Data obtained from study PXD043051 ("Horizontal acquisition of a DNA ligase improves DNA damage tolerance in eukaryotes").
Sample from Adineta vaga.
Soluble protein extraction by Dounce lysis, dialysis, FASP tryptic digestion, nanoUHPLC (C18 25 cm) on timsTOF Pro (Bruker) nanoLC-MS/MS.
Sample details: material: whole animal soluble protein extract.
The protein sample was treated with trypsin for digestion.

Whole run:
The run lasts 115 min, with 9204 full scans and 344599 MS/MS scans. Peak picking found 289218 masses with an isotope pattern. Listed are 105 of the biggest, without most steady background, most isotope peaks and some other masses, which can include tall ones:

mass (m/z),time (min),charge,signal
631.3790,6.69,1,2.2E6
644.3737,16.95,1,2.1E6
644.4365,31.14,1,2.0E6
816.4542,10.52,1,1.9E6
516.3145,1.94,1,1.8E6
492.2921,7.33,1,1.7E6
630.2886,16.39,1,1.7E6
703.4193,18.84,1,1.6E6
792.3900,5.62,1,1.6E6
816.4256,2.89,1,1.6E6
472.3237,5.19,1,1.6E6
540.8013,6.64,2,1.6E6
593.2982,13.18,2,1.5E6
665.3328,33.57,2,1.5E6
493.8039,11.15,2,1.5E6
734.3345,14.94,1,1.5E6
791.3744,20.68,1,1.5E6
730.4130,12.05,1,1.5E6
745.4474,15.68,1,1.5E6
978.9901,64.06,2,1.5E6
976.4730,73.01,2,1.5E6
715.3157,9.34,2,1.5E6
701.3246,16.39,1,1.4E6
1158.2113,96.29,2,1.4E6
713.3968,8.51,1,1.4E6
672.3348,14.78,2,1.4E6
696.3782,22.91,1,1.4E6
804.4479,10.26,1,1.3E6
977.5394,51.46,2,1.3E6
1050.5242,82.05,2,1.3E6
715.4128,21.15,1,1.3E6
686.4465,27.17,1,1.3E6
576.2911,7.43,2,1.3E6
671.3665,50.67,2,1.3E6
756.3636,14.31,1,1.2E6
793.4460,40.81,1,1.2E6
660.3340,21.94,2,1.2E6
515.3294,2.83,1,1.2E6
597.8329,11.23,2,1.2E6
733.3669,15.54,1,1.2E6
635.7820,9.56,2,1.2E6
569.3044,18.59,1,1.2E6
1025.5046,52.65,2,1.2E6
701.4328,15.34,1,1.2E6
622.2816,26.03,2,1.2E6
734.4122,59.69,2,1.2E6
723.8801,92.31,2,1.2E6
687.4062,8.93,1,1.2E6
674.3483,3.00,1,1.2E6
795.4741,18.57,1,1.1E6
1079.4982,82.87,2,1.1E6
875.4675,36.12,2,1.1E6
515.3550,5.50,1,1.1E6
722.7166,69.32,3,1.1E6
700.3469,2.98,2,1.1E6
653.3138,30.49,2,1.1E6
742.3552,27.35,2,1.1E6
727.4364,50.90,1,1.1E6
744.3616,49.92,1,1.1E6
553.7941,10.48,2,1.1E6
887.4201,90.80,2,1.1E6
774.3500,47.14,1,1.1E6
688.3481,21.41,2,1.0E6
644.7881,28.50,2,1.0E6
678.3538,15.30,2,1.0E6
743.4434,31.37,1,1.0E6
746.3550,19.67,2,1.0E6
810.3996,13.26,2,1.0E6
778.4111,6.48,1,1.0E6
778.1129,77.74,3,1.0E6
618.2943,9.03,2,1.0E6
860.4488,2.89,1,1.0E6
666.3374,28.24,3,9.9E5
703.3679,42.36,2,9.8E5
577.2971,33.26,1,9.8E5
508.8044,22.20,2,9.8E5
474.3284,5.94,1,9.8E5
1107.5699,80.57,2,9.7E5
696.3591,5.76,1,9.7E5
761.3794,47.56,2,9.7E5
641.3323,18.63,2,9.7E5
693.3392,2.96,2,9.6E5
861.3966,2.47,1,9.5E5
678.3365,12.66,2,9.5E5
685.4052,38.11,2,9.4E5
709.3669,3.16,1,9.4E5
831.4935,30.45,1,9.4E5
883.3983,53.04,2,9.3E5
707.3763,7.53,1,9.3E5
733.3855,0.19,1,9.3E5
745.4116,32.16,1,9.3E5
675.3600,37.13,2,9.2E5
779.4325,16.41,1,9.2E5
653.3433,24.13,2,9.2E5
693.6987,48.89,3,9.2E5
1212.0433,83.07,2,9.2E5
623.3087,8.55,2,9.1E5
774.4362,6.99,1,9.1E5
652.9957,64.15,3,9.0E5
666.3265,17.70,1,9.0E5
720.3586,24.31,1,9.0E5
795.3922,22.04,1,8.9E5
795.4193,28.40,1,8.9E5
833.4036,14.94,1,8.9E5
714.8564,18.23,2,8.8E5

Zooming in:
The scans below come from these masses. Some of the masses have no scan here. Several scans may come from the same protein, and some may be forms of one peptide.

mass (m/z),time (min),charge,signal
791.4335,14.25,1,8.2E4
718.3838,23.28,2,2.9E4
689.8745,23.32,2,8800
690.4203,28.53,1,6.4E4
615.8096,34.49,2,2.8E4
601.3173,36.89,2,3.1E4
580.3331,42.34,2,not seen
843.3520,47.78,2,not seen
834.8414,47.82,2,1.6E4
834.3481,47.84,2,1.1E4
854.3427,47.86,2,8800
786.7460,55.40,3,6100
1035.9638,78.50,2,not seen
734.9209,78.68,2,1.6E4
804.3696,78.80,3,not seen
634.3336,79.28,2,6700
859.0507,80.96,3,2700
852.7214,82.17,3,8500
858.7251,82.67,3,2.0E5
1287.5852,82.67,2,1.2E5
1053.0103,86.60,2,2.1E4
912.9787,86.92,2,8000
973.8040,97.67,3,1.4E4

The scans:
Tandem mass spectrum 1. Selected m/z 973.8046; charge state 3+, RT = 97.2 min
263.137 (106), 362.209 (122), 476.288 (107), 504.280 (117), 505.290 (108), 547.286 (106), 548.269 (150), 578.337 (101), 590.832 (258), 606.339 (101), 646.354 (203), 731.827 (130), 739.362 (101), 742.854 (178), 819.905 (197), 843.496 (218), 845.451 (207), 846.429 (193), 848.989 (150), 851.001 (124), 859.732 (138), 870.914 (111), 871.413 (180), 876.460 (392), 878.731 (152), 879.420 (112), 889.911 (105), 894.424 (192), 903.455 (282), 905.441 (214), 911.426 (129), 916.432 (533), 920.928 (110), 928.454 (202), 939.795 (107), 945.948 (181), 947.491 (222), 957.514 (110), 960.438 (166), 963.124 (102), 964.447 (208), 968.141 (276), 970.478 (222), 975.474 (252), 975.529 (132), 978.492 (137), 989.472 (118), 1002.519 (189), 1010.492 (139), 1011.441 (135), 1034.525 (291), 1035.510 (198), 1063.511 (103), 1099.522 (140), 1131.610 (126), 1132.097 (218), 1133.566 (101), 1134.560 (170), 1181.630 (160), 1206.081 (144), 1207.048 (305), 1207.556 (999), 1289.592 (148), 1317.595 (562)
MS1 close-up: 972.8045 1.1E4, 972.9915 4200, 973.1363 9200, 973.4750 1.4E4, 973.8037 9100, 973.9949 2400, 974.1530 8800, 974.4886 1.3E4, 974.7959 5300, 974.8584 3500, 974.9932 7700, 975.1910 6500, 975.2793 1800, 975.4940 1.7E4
Best candidate: YVVFDEADRLFEMGFQEQLNDIIK (confidence 50%); alternatively GHSHFVSDVVISSDGLFAVSGSWDGSLR as its M+1 isotope (confidence 15%); alternatively anything else (confidence 35%)
Peak identities (best match): y7+ at 843.496; y20++ at 1206.081; b2+ at 263.137; b3+ at 362.209; b9++ at 548.269; b12++ at 742.854; b20-H2O++ at 1207.556; prec-NH3+++ at 968.141

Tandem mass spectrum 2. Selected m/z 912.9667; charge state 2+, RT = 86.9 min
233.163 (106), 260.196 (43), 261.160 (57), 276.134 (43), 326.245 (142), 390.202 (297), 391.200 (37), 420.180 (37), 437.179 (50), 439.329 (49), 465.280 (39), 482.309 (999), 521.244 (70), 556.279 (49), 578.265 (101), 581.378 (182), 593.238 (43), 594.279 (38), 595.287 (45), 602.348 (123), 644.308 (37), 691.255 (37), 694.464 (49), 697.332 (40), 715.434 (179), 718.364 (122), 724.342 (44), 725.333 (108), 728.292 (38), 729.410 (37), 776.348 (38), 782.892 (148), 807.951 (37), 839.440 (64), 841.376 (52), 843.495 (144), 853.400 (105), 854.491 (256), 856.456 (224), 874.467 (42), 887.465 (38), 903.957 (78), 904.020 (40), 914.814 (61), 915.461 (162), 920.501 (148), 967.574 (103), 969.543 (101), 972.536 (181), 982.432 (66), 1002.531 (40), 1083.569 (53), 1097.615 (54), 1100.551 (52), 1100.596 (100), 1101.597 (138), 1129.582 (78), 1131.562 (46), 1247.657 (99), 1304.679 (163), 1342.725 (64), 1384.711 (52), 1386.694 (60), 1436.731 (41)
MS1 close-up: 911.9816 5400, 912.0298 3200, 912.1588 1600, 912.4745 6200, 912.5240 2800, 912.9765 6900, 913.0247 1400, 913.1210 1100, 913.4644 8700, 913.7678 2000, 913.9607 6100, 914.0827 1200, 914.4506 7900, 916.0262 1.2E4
Best candidate: LFEMGFQEQLNDIIK (confidence 99%)
Peak identities: y2+ at 260.196; y5+ at 602.348; y6+ at 715.434; y7+ at 843.495; y8+ at 972.536; y9+ at 1100.596; y10+ at 1247.657; y11+ at 1304.679; y12++ at 718.364; y13++ at 782.892; b2+ at 261.160; b3+ at 390.202; b4+ at 521.244; b5+ at 578.265; b6+ at 725.333; b7+ at 853.400; b8+ at 982.432; y9-NH3+ at 1083.569; a2+ at 233.163; prec-H2O++ at 903.957; y9+ isotope at 1101.597

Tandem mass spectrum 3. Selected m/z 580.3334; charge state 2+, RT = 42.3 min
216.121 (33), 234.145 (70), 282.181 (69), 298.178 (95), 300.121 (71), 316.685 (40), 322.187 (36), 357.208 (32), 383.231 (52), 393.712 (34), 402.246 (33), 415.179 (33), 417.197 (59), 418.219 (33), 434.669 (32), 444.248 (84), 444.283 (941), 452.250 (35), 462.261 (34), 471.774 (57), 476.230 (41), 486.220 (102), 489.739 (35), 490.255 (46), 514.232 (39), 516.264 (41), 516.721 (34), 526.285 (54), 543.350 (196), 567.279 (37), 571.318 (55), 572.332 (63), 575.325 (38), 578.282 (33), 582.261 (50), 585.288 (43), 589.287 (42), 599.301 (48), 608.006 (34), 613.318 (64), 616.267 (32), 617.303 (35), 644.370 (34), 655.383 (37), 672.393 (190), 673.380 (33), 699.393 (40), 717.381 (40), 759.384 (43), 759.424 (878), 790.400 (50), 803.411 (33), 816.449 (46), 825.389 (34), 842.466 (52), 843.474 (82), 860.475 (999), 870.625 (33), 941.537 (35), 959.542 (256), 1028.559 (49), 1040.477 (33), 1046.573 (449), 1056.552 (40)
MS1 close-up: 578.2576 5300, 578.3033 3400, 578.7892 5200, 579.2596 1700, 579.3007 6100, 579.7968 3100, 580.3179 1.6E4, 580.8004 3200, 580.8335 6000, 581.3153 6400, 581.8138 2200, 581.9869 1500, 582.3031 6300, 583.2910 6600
Best candidate: ISVTSEVPLSK (confidence 99%)
Peak identities: y2+ at 234.145; y4+ at 444.283; y5+ at 543.350; y6+ at 672.393; y7+ at 759.424; y8+ at 860.475; y9+ at 959.542; y10+ at 1046.573; y8-H2O+ at 842.466; y9-H2O+ at 941.537; y10-H2O+ at 1028.559; b3-H2O+ at 282.181; b4-H2O+ at 383.231; b6-H2O+ at 599.301; internal-PLS at 298.178; internal-VTSE at 417.197

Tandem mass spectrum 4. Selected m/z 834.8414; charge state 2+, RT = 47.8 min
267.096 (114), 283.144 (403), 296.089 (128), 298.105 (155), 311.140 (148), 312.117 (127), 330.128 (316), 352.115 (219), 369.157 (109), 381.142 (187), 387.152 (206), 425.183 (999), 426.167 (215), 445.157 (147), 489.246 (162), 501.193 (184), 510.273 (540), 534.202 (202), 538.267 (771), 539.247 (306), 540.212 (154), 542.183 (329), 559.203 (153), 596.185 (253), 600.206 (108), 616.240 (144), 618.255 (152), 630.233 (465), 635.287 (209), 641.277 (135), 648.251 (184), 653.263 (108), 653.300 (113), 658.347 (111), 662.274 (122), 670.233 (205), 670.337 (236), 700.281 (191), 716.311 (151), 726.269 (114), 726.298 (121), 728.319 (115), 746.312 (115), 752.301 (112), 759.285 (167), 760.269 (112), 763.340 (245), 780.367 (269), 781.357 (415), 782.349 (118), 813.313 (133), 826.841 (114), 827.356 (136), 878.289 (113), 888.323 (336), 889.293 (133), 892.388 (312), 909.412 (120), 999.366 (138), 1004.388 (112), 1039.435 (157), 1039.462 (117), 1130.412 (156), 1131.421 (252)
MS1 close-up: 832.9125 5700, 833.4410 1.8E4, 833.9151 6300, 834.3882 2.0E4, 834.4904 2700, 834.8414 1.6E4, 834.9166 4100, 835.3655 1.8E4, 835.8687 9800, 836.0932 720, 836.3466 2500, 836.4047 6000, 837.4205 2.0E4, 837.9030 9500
Best candidate: no reliable match

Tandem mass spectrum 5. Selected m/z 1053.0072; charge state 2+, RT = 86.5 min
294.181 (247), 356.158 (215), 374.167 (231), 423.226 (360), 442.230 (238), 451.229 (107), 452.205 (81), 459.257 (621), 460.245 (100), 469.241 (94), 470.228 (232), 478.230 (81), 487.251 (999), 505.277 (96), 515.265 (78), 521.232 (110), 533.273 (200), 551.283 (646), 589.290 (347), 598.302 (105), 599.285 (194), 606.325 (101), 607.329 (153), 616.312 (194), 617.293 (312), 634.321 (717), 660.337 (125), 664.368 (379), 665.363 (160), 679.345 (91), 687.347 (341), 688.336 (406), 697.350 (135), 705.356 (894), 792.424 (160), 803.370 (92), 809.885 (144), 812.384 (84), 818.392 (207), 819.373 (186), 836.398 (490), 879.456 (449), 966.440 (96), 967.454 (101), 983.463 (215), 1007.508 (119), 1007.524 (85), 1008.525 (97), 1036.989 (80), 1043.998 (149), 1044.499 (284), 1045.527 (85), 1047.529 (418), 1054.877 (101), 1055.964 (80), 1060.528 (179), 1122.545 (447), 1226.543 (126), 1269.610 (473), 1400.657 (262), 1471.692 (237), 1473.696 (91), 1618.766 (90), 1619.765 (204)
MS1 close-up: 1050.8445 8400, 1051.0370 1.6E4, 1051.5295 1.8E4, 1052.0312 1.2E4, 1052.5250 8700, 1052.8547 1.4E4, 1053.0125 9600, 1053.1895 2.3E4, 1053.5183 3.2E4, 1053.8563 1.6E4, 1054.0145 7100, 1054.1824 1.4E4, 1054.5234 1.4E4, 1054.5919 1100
Best candidate: ATSNIFAMFDQSQIQEFK (confidence 99%)
Peak identities: y2+ at 294.181; y3+ at 423.226; y4+ at 551.283; y5+ at 664.368; y6+ at 792.424; y7+ at 879.456; y8+ at 1007.508; y9+ at 1122.545; y10+ at 1269.610; y11+ at 1400.657; y12+ at 1471.692; y13+ at 1618.766; y13++ at 809.885; b4+ at 374.167; b5+ at 487.251; b6+ at 634.321; b7+ at 705.356; b8+ at 836.398; b9+ at 983.463; b11+ at 1226.543; y4-H2O+ at 533.273; b4-H2O+ at 356.158; b5-H2O+ at 469.241; b5-NH3+ at 470.228; b6-H2O+ at 616.312; b6-NH3+ at 617.293; b7-H2O+ at 687.347; b7-NH3+ at 688.336; b8-H2O+ at 818.392; b8-NH3+ at 819.373; b9-NH3+ at 966.440; a5+ at 459.257; a6+ at 606.325; prec-H2O++ at 1043.998; prec-NH3++ at 1044.499

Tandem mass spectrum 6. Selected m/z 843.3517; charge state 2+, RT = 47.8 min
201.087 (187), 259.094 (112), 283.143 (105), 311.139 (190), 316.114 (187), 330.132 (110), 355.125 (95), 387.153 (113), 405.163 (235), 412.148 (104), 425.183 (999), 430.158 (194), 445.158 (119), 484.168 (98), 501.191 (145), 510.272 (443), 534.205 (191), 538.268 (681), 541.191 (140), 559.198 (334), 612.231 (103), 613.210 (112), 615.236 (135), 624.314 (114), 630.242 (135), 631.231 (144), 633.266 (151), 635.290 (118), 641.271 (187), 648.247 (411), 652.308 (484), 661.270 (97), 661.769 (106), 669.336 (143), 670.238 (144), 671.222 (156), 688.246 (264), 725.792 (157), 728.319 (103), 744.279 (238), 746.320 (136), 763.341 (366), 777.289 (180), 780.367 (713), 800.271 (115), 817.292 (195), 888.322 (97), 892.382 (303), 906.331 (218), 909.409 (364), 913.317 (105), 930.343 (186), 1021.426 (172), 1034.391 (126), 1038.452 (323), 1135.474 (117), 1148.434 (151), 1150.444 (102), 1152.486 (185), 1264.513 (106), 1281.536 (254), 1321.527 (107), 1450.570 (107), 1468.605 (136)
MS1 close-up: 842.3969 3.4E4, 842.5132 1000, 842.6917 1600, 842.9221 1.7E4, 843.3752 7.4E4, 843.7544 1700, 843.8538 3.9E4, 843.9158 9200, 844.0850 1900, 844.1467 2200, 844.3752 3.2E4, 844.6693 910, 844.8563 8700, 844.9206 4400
Best candidate: YFNINQEENEGEEA (confidence 99%)
Peak identities: y4+ at 405.163; y5+ at 534.205; y6+ at 648.247; y7+ at 777.289; y8+ at 906.331; y9+ at 1034.391; y10+ at 1148.434; b2+ at 311.139; b3+ at 425.183; b4+ at 538.268; b5+ at 652.308; b6+ at 780.367; b7+ at 909.409; b8+ at 1038.452; b9+ at 1152.486; b10+ at 1281.536; y2-H2O+ at 201.087; y3-H2O+ at 330.132; y4-H2O+ at 387.153; y6-H2O+ at 630.242; y8-H2O+ at 888.322; b6-NH3+ at 763.341; b7-NH3+ at 892.382; b8-NH3+ at 1021.426; b9-NH3+ at 1135.474; b10-NH3+ at 1264.513; b11-NH3+ at 1321.527; b12-NH3+ at 1450.570; a2+ at 283.143; a4+ at 510.272; a5+ at 624.314; internal-EE at 259.094; internal-EGE at 316.114; internal-ENEG at 430.158; internal-EGEE at 445.158; internal-NQEE at 501.191

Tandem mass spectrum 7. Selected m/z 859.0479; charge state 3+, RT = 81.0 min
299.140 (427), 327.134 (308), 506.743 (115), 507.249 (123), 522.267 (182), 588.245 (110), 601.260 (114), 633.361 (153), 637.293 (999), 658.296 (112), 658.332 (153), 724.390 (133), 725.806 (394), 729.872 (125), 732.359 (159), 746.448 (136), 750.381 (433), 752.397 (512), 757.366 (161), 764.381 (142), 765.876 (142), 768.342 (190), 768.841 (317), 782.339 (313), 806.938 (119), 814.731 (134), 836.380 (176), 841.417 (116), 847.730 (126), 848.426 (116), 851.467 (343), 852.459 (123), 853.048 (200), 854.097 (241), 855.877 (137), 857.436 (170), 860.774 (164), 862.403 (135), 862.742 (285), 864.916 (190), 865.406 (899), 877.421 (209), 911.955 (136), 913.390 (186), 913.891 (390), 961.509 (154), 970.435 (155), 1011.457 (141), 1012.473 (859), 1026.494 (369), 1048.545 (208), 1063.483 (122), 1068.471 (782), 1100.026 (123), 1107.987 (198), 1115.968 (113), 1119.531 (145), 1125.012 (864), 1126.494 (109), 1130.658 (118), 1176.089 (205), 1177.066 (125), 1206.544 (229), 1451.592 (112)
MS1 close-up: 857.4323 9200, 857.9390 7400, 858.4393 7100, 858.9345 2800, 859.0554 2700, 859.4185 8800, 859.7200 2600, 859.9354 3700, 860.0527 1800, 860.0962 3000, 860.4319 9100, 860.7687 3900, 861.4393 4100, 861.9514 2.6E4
Best candidate: YYIDC(cam)THPVEDGIFDLN(deam)AFER (confidence 90%)
Peak identities: y4+ at 522.267; y5+ at 637.293; y6+ at 750.381; y7+ at 865.406; y8+ at 1012.473; y8++ at 506.743; y18++ at 1068.471; y19++ at 1125.012; y20++ at 1206.544; b2+ at 327.134; b12++ at 725.806; b13++ at 782.339; b14++ at 855.877; b15++ at 913.390; a2+ at 299.140; prec-H2O+++ at 853.048; y8++ isotope at 507.249; b15++ isotope at 913.891

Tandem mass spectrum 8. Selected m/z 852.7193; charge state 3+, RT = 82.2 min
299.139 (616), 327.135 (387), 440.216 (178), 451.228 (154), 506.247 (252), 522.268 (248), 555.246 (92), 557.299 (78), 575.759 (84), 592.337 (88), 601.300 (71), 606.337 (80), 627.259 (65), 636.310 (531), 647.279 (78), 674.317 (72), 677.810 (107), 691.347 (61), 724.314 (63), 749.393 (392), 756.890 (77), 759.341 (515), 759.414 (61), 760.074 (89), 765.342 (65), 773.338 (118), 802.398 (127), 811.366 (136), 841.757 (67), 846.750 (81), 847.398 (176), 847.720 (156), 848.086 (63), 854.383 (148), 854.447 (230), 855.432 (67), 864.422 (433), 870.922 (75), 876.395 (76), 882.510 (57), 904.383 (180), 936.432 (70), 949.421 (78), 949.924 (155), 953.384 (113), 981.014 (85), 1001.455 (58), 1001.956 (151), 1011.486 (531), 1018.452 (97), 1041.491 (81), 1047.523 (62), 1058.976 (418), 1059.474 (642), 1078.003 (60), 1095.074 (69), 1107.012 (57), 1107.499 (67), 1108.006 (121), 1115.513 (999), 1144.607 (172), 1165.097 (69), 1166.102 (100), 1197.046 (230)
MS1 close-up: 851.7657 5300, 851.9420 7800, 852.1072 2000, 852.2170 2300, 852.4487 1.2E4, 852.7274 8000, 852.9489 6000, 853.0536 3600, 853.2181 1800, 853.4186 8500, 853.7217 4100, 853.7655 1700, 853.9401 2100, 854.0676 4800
Best candidate: YYIDC(cam)THPVED(-h2o)GIFDLNAFER (confidence 45%); alternatively YYIDC(cam)THPVE(-h2o)DGIFDLNAFER (confidence 40%); alternatively anything else (confidence 15%)
Peak identities (best match): y3+ at 451.228; y4+ at 522.268; y5+ at 636.310; y6+ at 749.393; y7+ at 864.422; y8+ at 1011.486; y8++ at 506.247; y14++ at 802.398; y15++ at 870.922; y17++ at 1001.455; y18++ at 1058.976; y19++ at 1115.513; y20++ at 1197.046; b2+ at 327.135; b3+ at 440.216; b4+ at 555.246; b7+ at 953.384; b13++ at 773.338; b15++ at 904.383; y7-NH3+ at 847.398; y19-NH3++ at 1107.012; a2+ at 299.139; y18++ isotope at 1059.474

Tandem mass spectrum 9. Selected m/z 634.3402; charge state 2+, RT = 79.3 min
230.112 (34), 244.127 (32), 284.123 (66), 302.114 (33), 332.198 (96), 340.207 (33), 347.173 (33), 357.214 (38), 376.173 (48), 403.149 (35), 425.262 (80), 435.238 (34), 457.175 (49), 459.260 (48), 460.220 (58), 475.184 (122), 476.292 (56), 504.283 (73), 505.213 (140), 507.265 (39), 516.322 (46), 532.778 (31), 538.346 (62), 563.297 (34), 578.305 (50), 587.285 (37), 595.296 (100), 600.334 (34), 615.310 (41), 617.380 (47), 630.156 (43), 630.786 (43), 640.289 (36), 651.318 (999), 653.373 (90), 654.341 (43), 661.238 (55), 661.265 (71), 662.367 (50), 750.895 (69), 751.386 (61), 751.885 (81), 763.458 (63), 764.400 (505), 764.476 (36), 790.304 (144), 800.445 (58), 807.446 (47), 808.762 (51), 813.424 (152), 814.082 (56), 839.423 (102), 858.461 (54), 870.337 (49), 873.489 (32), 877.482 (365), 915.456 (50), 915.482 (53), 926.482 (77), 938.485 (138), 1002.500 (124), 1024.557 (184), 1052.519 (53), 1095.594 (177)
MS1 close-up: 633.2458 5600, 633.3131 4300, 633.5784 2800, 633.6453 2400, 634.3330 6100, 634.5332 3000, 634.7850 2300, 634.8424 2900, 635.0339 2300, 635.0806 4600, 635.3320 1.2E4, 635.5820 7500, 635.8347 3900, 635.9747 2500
Best candidate: TAAFLIPMFEK (confidence 99%)
Peak identities: y5+ at 651.318; y6+ at 764.400; y7+ at 877.482; y8+ at 1024.557; y9+ at 1095.594; b3+ at 244.127; b5+ at 504.283; internal-AFL at 332.198; internal-PMF at 376.173; internal-PMFE at 505.213

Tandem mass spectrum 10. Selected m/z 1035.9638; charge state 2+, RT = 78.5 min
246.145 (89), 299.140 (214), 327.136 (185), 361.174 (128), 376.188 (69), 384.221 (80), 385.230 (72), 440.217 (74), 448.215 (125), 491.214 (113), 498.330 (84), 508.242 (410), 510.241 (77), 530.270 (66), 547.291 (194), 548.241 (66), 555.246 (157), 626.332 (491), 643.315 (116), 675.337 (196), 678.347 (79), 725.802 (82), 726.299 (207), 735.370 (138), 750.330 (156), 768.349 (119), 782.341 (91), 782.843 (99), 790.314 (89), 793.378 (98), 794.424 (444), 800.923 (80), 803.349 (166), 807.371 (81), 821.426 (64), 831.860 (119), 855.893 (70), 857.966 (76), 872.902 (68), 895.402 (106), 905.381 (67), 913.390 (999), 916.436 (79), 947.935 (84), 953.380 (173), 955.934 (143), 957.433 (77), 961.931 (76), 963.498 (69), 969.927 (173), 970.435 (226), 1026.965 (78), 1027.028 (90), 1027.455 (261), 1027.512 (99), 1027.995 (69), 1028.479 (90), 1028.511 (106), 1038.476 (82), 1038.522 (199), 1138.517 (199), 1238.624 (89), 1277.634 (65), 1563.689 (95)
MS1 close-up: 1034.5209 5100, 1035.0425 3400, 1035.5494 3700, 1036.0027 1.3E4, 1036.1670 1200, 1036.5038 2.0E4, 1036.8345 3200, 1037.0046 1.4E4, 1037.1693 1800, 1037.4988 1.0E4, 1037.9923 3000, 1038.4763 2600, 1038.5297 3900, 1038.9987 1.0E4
Against scan 7, this peptide measures about 504.21 Da lighter. Shared peaks include that scan's b2+, b12++, b13++, b14++ and b15++. Moved by the same mass, divided by the ion's charge: that scan's y19++ to 872.902 (y15++ here).
Best candidate: YYIDC(cam)THPVEDGIFDLN (confidence 99%)
Peak identities: y2+ at 246.145; y3+ at 361.174; y4+ at 508.242; y6+ at 678.347; y7+ at 793.378; y15++ at 872.902; b2+ at 327.136; b3+ at 440.217; b4+ at 555.246; b7+ at 953.380; b12++ at 725.802; b13+ at 1563.689; b13++ at 782.341; b14++ at 855.893; b15++ at 913.390; b16++ at 969.927; y4-NH3+ at 491.214; y8-NH3+ at 905.381; y13-NH3++ at 750.330; a2+ at 299.140; prec-H2O++ at 1026.965; prec-NH3++ at 1027.455; internal-IFD at 376.188; b13++ isotope at 782.843; b16++ isotope at 970.435

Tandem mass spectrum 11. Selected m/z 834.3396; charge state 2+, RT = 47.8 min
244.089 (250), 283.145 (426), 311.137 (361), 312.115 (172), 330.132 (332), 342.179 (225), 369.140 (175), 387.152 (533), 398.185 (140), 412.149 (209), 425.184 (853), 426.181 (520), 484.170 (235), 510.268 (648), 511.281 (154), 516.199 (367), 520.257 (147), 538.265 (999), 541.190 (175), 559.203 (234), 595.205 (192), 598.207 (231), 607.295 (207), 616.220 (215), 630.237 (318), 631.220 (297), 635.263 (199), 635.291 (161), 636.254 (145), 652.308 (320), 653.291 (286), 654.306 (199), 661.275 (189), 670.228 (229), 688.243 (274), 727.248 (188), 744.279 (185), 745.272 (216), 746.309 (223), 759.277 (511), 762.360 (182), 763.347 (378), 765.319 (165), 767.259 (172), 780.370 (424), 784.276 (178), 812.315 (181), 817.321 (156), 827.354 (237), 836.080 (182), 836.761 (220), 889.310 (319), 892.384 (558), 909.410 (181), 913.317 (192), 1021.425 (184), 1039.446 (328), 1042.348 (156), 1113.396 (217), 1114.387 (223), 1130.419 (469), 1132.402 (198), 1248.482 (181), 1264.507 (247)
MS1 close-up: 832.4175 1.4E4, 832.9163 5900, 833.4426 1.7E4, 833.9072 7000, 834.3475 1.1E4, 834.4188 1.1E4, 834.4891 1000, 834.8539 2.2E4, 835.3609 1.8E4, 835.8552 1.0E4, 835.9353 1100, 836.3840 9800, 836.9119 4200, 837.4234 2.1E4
Best candidate: YFNINQEENEGE(-h2o)EA (confidence 45%); alternatively YFNINQEENEGEE(-h2o)A (confidence 45%); alternatively anything else (confidence 10%)
Peak identities (best match): y3+ at 330.132; y4+ at 387.152; y5+ at 516.199; y6+ at 630.237; y7+ at 759.277; y10+ at 1130.419; b2+ at 311.137; b3+ at 425.184; b4+ at 538.265; b5+ at 652.308; b6+ at 780.370; b7+ at 909.410; y3-H2O+ at 312.115; y4-H2O+ at 369.140; y10-NH3+ at 1113.396; b4-H2O+ at 520.257; b5-NH3+ at 635.291; b6-H2O+ at 762.360; b6-NH3+ at 763.347; b7-NH3+ at 892.384; b8-NH3+ at 1021.425; b10-NH3+ at 1264.507; a2+ at 283.145; a4+ at 510.268; internal-NIN at 342.179; internal-NEGE(-h2o) at 412.149

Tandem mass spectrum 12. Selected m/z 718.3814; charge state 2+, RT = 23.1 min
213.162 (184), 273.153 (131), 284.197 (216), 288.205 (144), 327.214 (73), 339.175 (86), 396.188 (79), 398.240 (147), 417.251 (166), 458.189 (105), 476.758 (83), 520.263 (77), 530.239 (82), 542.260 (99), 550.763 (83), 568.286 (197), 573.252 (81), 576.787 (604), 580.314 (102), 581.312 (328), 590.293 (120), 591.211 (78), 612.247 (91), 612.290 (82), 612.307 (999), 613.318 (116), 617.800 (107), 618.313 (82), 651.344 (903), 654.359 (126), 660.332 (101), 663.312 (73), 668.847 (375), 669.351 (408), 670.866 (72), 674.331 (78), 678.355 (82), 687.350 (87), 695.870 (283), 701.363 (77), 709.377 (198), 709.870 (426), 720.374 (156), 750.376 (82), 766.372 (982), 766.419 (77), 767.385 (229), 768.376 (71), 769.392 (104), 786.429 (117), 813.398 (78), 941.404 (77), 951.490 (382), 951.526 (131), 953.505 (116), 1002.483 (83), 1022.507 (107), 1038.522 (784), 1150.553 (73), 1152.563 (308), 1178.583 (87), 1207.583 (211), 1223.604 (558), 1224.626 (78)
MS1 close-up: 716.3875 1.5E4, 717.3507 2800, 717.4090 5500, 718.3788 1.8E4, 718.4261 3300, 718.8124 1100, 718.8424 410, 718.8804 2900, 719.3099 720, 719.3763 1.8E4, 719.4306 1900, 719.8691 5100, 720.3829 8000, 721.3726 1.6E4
Best candidate: VIANSK(cam)DAYELR (confidence 75%); alternatively anything else (confidence 25%)
Peak identities: y2+ at 288.205; y3+ at 417.251; y4+ at 580.314; y5+ at 651.344; y6+ at 766.372; y7+ at 951.490; y8+ at 1038.522; y9+ at 1152.563; y9++ at 576.787; y10+ at 1223.604; y10++ at 612.307; y11++ at 668.847; b2+ at 213.162; b3+ at 284.197; b4+ at 398.240; y11-NH3++ at 660.332; b9-NH3+ at 1002.483; prec-H2O++ at 709.377; prec-NH3++ at 709.870; y11++ isotope at 669.351

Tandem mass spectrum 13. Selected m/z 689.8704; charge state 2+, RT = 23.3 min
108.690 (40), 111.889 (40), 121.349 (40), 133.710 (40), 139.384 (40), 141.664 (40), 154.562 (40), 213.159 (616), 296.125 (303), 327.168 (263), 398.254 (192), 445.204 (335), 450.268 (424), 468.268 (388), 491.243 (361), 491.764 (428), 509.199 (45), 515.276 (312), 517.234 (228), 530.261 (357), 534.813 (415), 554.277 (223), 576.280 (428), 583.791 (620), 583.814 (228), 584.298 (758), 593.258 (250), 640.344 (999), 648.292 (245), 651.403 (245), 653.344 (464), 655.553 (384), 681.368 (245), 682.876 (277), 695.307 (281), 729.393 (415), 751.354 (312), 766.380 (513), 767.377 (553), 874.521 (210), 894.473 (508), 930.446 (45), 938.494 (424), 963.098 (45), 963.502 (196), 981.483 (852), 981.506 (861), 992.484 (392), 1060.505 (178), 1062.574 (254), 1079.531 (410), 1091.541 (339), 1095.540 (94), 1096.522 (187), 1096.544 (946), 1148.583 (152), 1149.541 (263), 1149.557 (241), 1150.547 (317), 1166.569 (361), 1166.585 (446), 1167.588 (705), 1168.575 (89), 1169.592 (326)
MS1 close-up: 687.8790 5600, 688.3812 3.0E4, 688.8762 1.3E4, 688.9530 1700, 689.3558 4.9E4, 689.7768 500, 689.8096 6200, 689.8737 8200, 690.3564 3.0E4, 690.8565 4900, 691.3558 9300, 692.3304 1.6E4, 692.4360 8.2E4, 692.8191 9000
Best candidate: VIANSKDAYELR (confidence 95%)
Peak identities: y6+ at 766.380; y7+ at 894.473; y8+ at 981.506; y9+ at 1095.540; y10+ at 1166.585; y10++ at 583.791; y11++ at 640.344; b2+ at 213.159; b10+ at 1091.541; y8-H2O+ at 963.502; y10-H2O+ at 1148.583; y10-NH3+ at 1149.557; prec-NH3++ at 681.368; internal-NSKD at 445.204

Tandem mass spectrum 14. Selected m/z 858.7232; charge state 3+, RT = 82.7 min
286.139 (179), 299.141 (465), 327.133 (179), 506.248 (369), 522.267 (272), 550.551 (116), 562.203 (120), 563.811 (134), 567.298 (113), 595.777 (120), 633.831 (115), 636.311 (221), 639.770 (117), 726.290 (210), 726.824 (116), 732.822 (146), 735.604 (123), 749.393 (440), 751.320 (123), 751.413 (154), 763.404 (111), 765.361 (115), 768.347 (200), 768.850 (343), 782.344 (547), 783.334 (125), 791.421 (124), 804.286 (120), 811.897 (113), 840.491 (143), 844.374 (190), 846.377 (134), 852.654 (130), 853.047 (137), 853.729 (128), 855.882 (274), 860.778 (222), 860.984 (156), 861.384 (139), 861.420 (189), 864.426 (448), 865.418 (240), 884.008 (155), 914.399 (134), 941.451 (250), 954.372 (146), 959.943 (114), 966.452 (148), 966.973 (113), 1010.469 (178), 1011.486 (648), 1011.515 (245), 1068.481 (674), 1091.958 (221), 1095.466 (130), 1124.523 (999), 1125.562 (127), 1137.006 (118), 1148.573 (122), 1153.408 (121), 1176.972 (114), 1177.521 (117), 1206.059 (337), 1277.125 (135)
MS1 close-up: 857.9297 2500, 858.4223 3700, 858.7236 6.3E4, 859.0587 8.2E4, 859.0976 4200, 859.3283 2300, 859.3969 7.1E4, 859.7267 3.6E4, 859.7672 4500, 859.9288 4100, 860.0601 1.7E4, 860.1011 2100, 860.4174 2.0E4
Compared with scan 7, the neutral mass is about 0.97 Da lighter. Shared peaks include scan 7's b2+, b13++, b14++ and y4+. Shifted by that mass, divided by the ion's charge: scan 7's y5+ to 636.311, y6+ to 749.393, y7+ to 864.426, y8+ to 1011.486, y8++ to 506.248.
Best candidate: YYIDC(cam)THPVEDGIFDLNAFER (confidence 90%)
Peak identities: y4+ at 522.267; y5+ at 636.311; y6+ at 749.393; y7+ at 864.426; y8+ at 1011.486; y8++ at 506.248; y17++ at 1010.469; y19++ at 1124.523; y20++ at 1206.059; b2+ at 327.133; b10++ at 639.770; b13++ at 782.344; b14++ at 855.882; a2+ at 299.141; prec-NH3+++ at 853.047; internal-DGI at 286.139

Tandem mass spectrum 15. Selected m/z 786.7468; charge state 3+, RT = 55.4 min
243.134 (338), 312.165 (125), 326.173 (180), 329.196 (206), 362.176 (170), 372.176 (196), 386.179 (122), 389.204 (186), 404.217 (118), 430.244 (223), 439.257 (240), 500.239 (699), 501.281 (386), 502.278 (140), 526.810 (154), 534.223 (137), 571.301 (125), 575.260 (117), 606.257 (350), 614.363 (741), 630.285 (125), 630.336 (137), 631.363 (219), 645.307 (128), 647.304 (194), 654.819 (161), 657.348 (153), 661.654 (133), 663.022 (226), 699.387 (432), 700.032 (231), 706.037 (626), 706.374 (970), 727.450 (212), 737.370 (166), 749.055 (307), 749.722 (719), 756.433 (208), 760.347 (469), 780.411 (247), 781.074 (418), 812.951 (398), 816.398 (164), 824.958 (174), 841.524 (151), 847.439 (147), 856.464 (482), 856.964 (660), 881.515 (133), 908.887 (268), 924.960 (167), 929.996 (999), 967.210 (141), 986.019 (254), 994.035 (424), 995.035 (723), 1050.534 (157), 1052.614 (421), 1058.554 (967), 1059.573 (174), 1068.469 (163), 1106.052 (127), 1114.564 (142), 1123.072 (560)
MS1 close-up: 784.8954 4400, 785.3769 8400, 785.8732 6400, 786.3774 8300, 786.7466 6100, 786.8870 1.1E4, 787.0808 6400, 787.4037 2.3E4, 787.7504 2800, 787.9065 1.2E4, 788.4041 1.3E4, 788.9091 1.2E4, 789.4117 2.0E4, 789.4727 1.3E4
Best candidate: IEEQFSNLHAHPDIIIATPGR (confidence 99%)
Peak identities: y3+ at 329.196; y4+ at 430.244; y5+ at 501.281; y6+ at 614.363; y7+ at 727.450; y10+ at 1052.614; y10++ at 526.810; y13++ at 699.387; y15++ at 812.951; y16++ at 856.464; y17++ at 929.996; y18++ at 994.035; y18+++ at 663.022; y19++ at 1058.554; y19+++ at 706.037; y20++ at 1123.072; y20+++ at 749.055; b2+ at 243.134; b3+ at 372.176; b4+ at 500.239; b5+ at 647.304; b14++ at 816.398; y3-NH3+ at 312.165; y20-NH3++ at 1114.564; b5-NH3+ at 630.285; b11-NH3++ at 645.307; prec-NH3+++ at 781.074; internal-PDI at 326.173; internal-PDII at 439.257; internal-EEQF at 534.223; y19+++ isotope at 706.374; y16++ isotope at 856.964

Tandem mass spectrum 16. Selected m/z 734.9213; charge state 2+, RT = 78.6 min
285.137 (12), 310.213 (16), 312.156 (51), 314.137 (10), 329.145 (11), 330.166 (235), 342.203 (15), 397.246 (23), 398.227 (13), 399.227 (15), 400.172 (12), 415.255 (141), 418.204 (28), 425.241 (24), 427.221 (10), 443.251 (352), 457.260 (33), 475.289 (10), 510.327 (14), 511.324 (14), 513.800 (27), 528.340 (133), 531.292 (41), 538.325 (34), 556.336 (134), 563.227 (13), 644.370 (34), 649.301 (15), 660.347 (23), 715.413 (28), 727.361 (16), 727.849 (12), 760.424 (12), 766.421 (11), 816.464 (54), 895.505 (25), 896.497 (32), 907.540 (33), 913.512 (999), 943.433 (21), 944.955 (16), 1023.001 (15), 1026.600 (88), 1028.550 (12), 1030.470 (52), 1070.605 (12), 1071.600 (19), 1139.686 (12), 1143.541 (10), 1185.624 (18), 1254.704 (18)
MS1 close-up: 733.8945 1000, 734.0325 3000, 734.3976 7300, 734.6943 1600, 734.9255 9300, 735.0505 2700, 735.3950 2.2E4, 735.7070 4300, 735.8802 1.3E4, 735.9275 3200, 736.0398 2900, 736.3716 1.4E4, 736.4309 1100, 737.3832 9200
Best candidate: LTDLIPTAILGGER (confidence 99%)
Peak identities: y4+ at 418.204; y5+ at 531.292; y6+ at 644.370; y7+ at 715.413; y8+ at 816.464; y9+ at 913.512; y9++ at 457.260; y10+ at 1026.600; y10++ at 513.800; y11+ at 1139.686; y12+ at 1254.704; b3+ at 330.166; b4+ at 443.251; b5+ at 556.336; y9-H2O+ at 895.505; y9-NH3+ at 896.497; b3-H2O+ at 312.156; b4-H2O+ at 425.241; b5-H2O+ at 538.325; a4+ at 415.255; a5+ at 528.340; internal-DLI at 342.203

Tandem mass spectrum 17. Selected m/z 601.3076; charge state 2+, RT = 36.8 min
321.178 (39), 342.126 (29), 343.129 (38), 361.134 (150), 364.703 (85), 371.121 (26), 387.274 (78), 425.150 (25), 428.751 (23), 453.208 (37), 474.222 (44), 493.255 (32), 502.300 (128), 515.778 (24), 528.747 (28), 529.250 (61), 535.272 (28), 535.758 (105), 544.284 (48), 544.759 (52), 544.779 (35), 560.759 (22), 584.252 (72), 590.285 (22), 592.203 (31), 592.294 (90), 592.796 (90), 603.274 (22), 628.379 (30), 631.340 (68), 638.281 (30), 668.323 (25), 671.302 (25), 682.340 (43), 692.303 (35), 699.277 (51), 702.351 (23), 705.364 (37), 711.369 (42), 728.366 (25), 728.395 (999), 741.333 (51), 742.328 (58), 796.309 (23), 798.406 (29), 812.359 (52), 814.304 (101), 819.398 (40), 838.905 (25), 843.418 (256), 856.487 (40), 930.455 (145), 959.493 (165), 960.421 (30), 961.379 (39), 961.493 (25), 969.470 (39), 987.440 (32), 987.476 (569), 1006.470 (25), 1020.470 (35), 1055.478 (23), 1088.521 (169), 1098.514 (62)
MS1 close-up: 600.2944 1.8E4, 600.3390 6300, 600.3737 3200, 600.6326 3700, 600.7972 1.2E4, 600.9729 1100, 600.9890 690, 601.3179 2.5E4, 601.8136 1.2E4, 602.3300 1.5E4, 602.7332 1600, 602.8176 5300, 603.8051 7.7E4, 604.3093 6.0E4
Best candidate: LTGSDPEDVIR (confidence 99%)
Peak identities: y3+ at 387.274; y4+ at 502.300; y5+ at 631.340; y6+ at 728.395; y6++ at 364.703; y7+ at 843.418; y8+ at 930.455; y9+ at 987.476; y10+ at 1088.521; y10++ at 544.759; b5+ at 474.222; y6-NH3+ at 711.369; y9-H2O+ at 969.470; y10-H2O++ at 535.758; prec-H2O++ at 592.294; prec-NH3++ at 592.796; internal-TGSD at 361.134

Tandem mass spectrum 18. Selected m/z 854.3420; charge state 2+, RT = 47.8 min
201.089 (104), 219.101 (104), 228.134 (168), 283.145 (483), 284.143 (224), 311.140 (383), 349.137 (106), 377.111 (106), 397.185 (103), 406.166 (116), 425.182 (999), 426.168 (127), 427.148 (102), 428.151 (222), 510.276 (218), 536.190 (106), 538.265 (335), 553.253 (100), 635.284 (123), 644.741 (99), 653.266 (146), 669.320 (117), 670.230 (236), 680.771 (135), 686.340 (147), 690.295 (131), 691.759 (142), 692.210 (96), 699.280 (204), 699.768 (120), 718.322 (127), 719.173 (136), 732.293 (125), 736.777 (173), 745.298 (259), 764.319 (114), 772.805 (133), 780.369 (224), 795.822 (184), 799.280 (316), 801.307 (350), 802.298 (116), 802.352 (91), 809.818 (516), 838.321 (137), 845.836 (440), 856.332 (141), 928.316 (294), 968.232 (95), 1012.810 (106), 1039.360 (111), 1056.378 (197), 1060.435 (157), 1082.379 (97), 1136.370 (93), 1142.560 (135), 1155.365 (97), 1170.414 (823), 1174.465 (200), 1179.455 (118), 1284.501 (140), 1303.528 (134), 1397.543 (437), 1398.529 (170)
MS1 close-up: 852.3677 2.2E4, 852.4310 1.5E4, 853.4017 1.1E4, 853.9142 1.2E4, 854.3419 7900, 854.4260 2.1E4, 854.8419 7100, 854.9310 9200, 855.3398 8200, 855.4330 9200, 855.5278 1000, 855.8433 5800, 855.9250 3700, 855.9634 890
Compared with scan 6, this peptide measures about 21.98 Da heavier. Recurring here: that scan's b2+, b3+, b4+ and b6+. Moved by the same mass: scan 6's b10+ to 1303.528, y6+ to 670.230, y7+ to 799.280, y8+ to 928.316, y9+ to 1056.378.
Best candidate: YFNINQEENEGEEA with a sodium ion in place of a proton (+21.982 Da) (unlocalised) (confidence 90%)
Peak identities: y2+ at 219.101; y6+ at 670.230; y7+ at 799.280; y8+ at 928.316; y9+ at 1056.378; y10+ at 1170.414; y12+ at 1397.543; b2+ at 311.140; b3+ at 425.182; b4+ at 538.265; b6+ at 780.369; b10+ at 1303.528; y2-H2O+ at 201.089; y9-NH3+ at 1039.360; b5-NH3+ at 635.284; a2+ at 283.145; a3+ at 397.185; prec-NH3++ at 845.836; internal-NI at 228.134

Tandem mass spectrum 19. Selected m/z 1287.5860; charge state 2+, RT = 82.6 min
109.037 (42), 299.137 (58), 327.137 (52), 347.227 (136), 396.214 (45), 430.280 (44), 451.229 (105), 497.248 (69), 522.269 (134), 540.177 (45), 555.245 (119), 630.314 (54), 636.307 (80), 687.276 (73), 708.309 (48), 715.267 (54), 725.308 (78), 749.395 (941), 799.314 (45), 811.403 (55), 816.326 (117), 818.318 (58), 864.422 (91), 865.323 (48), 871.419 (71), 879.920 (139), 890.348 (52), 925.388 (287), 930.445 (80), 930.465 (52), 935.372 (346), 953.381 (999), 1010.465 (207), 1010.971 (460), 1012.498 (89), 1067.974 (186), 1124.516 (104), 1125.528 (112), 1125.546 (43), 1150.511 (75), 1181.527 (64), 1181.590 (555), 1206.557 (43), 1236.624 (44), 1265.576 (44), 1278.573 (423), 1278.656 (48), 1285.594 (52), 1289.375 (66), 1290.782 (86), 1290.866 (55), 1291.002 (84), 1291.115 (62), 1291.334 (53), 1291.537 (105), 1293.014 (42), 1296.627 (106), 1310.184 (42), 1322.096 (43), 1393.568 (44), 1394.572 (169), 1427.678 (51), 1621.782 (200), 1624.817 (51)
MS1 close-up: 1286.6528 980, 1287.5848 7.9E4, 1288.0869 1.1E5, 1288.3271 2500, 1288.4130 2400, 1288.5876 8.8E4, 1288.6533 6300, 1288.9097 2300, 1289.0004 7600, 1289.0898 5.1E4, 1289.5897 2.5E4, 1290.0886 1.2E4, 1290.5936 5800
Same neutral mass as scan 14, in a different charge state and at about the same time. The peaks in common include that scan's b2+, y4+, y5+, y6+, y7+, y17++ and y19++.
Best candidate: YYIDC(cam)THPVEDGIFDLNAFER (confidence 99%)
Peak identities: y3+ at 451.229; y4+ at 522.269; y5+ at 636.307; y6+ at 749.395; y7+ at 864.422; y10+ at 1181.590; y11+ at 1296.627; y14+ at 1621.782; y14++ at 811.403; y15++ at 879.920; y16++ at 930.445; y17++ at 1010.465; y18++ at 1067.974; y19++ at 1124.516; b2+ at 327.137; b4+ at 555.245; b5+ at 715.267; b6+ at 816.326; b7+ at 953.381; b11+ at 1393.568; y15-NH3++ at 871.419; b7-H2O+ at 935.372; a2+ at 299.137; a5+ at 687.276; a7+ at 925.388; prec-H2O++ at 1278.573; y17++ isotope at 1010.971

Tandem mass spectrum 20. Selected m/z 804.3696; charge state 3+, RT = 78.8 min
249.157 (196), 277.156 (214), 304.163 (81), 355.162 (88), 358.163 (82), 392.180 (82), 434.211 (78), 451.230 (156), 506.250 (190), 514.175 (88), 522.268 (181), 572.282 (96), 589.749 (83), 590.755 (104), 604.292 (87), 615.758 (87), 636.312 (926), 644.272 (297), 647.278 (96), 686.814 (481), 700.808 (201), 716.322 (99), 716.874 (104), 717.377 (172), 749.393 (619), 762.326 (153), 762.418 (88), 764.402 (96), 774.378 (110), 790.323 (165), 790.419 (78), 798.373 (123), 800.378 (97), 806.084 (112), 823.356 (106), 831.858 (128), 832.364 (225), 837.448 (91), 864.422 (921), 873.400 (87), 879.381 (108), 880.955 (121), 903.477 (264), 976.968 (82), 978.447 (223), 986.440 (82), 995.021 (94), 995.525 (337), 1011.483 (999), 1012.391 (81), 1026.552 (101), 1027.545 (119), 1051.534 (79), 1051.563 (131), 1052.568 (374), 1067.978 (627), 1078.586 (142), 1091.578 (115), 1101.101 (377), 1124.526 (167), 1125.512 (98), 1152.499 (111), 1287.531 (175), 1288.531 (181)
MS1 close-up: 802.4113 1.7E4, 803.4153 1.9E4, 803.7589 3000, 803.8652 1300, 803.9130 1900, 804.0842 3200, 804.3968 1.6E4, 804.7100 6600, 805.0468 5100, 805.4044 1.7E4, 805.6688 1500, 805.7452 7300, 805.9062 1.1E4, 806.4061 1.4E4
Compared with scan 14, this peptide measures about 163.06 Da lighter. Shared peaks include that scan's y4+, y5+, y6+, y7+, y8+, y8++ and y19++. Moved by the same mass, divided by the ion's charge: scan 14's b13++ to 700.808 (b12++ here).
Best candidate: YIDC(cam)THPVEDGIFDLNAFER (confidence 99%)
Peak identities: y2+ at 304.163; y3+ at 451.230; y4+ at 522.268; y5+ at 636.312; y6+ at 749.393; y7+ at 864.422; y8+ at 1011.483; y8++ at 506.250; y18++ at 1067.978; y19++ at 1124.526; b2+ at 277.156; b3+ at 392.180; b6+ at 790.323; b8+ at 986.440; b10++ at 615.758; b11+ at 1287.531; b11++ at 644.272; b12++ at 700.808; b14++ at 831.858; y3-NH3+ at 434.211; b15-H2O++ at 879.381; a2+ at 249.157; a6+ at 762.326; prec-H2O+++ at 798.373; internal-DC(cam)TH at 514.175; b14++ isotope at 832.364; b11+ isotope at 1288.531

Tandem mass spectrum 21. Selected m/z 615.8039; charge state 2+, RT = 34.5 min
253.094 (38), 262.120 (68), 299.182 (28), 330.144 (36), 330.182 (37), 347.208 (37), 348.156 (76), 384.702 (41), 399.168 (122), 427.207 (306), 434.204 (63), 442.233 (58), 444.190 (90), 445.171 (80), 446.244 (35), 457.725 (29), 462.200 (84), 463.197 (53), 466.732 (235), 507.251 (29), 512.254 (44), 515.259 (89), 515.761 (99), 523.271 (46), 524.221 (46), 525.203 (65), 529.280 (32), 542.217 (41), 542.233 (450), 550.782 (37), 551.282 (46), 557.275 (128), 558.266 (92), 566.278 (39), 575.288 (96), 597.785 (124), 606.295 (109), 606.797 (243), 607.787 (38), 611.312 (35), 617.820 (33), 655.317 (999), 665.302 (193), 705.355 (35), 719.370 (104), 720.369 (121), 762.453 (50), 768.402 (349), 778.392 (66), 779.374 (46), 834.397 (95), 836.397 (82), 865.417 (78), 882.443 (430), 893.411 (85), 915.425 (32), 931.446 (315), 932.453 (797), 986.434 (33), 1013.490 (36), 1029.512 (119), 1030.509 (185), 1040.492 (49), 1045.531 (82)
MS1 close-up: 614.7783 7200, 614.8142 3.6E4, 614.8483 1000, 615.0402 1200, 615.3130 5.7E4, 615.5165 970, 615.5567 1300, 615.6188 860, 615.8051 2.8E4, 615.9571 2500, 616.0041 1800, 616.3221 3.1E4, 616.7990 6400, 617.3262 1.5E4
Best candidate: EAFNIIDHDR as its M+1 isotope (confidence 99%)
Peak identities: y3+ at 427.207; y4+ at 542.233; y5+ at 655.317; y6+ at 768.402; y6++ at 384.702; y7+ at 882.443; y8+ at 1029.512; y8++ at 515.259; y9++ at 550.782; b3+ at 348.156; b4+ at 462.200; b5+ at 575.288; y4-H2O+ at 524.221; y4-NH3+ at 525.203; y7-NH3+ at 865.417; b3-H2O+ at 330.144; b4-H2O+ at 444.190; b4-NH3+ at 445.171; b5-H2O+ at 557.275; a4+ at 434.204; prec-H2O++ at 606.295; internal-DH at 253.094; internal-FN at 262.120; y8++ isotope at 515.761; y9++ isotope at 551.282; prec-H2O++ isotope at 606.797; y8+ isotope at 1030.509

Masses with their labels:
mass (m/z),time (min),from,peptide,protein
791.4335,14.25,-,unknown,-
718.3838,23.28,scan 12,VIANSK(cam)DAYELR (uncertain),"Large ribosomal subunit protein eL22 (A0A815R992), if the peptide is right"
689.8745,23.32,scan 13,VIANSKDAYELR,Large ribosomal subunit protein eL22 (A0A815R992)
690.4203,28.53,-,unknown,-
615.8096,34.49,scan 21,EAFNIIDHDR as its M+1 isotope,RNA helicase (A0A814JFF6)
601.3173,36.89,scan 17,LTGSDPEDVIR,RNA helicase (A0A814JFF6)
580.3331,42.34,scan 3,ISVTSEVPLSK,Large ribosomal subunit protein eL22 (A0A815R992)
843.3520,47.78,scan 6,YFNINQEENEGEEA,Large ribosomal subunit protein eL22 (A0A815R992)
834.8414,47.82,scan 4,unknown,-
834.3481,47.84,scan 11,YFNINQEENEGE(-h2o)EA (site uncertain),Large ribosomal subunit protein eL22 (A0A815R992)
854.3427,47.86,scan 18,YFNINQEENEGEEA with a sodium ion in place of a proton (+21.982 Da) (unlocalised),Large ribosomal subunit protein eL22 (A0A815R992)
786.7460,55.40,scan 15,IEEQFSNLHAHPDIIIATPGR,RNA helicase (A0A814JFF6)
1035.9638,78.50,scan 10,YYIDC(cam)THPVEDGIFDLN,Large ribosomal subunit protein eL22 (A0A815R992)
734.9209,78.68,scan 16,LTDLIPTAILGGER,RNA helicase (A0A814JFF6)
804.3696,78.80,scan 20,YIDC(cam)THPVEDGIFDLNAFER,Large ribosomal subunit protein eL22 (A0A815R992)
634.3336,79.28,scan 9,TAAFLIPMFEK,RNA helicase (A0A814JFF6)
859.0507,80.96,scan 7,YYIDC(cam)THPVEDGIFDLN(deam)AFER,Large ribosomal subunit protein eL22 (A0A815R992)
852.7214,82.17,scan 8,YYIDC(cam)THPVED(-h2o)GIFDLNAFER (site uncertain),Large ribosomal subunit protein eL22 (A0A815R992)
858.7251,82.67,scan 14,YYIDC(cam)THPVEDGIFDLNAFER,Large ribosomal subunit protein eL22 (A0A815R992)
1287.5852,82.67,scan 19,YYIDC(cam)THPVEDGIFDLNAFER,Large ribosomal subunit protein eL22 (A0A815R992)
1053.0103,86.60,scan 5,ATSNIFAMFDQSQIQEFK,RNA helicase (A0A814JFF6)
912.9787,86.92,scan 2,LFEMGFQEQLNDIIK,RNA helicase (A0A814JFF6)
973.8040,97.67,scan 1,YVVFDEADRLFEMGFQEQLNDIIK (uncertain),"RNA helicase (A0A814JFF6), if the peptide is right"

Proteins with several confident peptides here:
- Scans 2, 5, 9, 15, 16, 17 and 21: 7 peptides of RNA helicase (IZO911_LOCUS19570, A0A814JFF6, Adineta steineri). These scans cover residues 82-92, 127-161, 187-201, 354-381 and 430-440 of its 506 residues. Scan 1 may belong here too.
- Scans 3, 6, 7, 8, 10, 11, 13, 14, 18, 19 and 20: 6 peptides of Large ribosomal subunit protein eL22 (BJG266_LOCUS9935, A0A815R992, Adineta steineri). These scans cover residues 102-122, 150-160 and 182-207 of its 207 residues. Scan 12 may belong here too.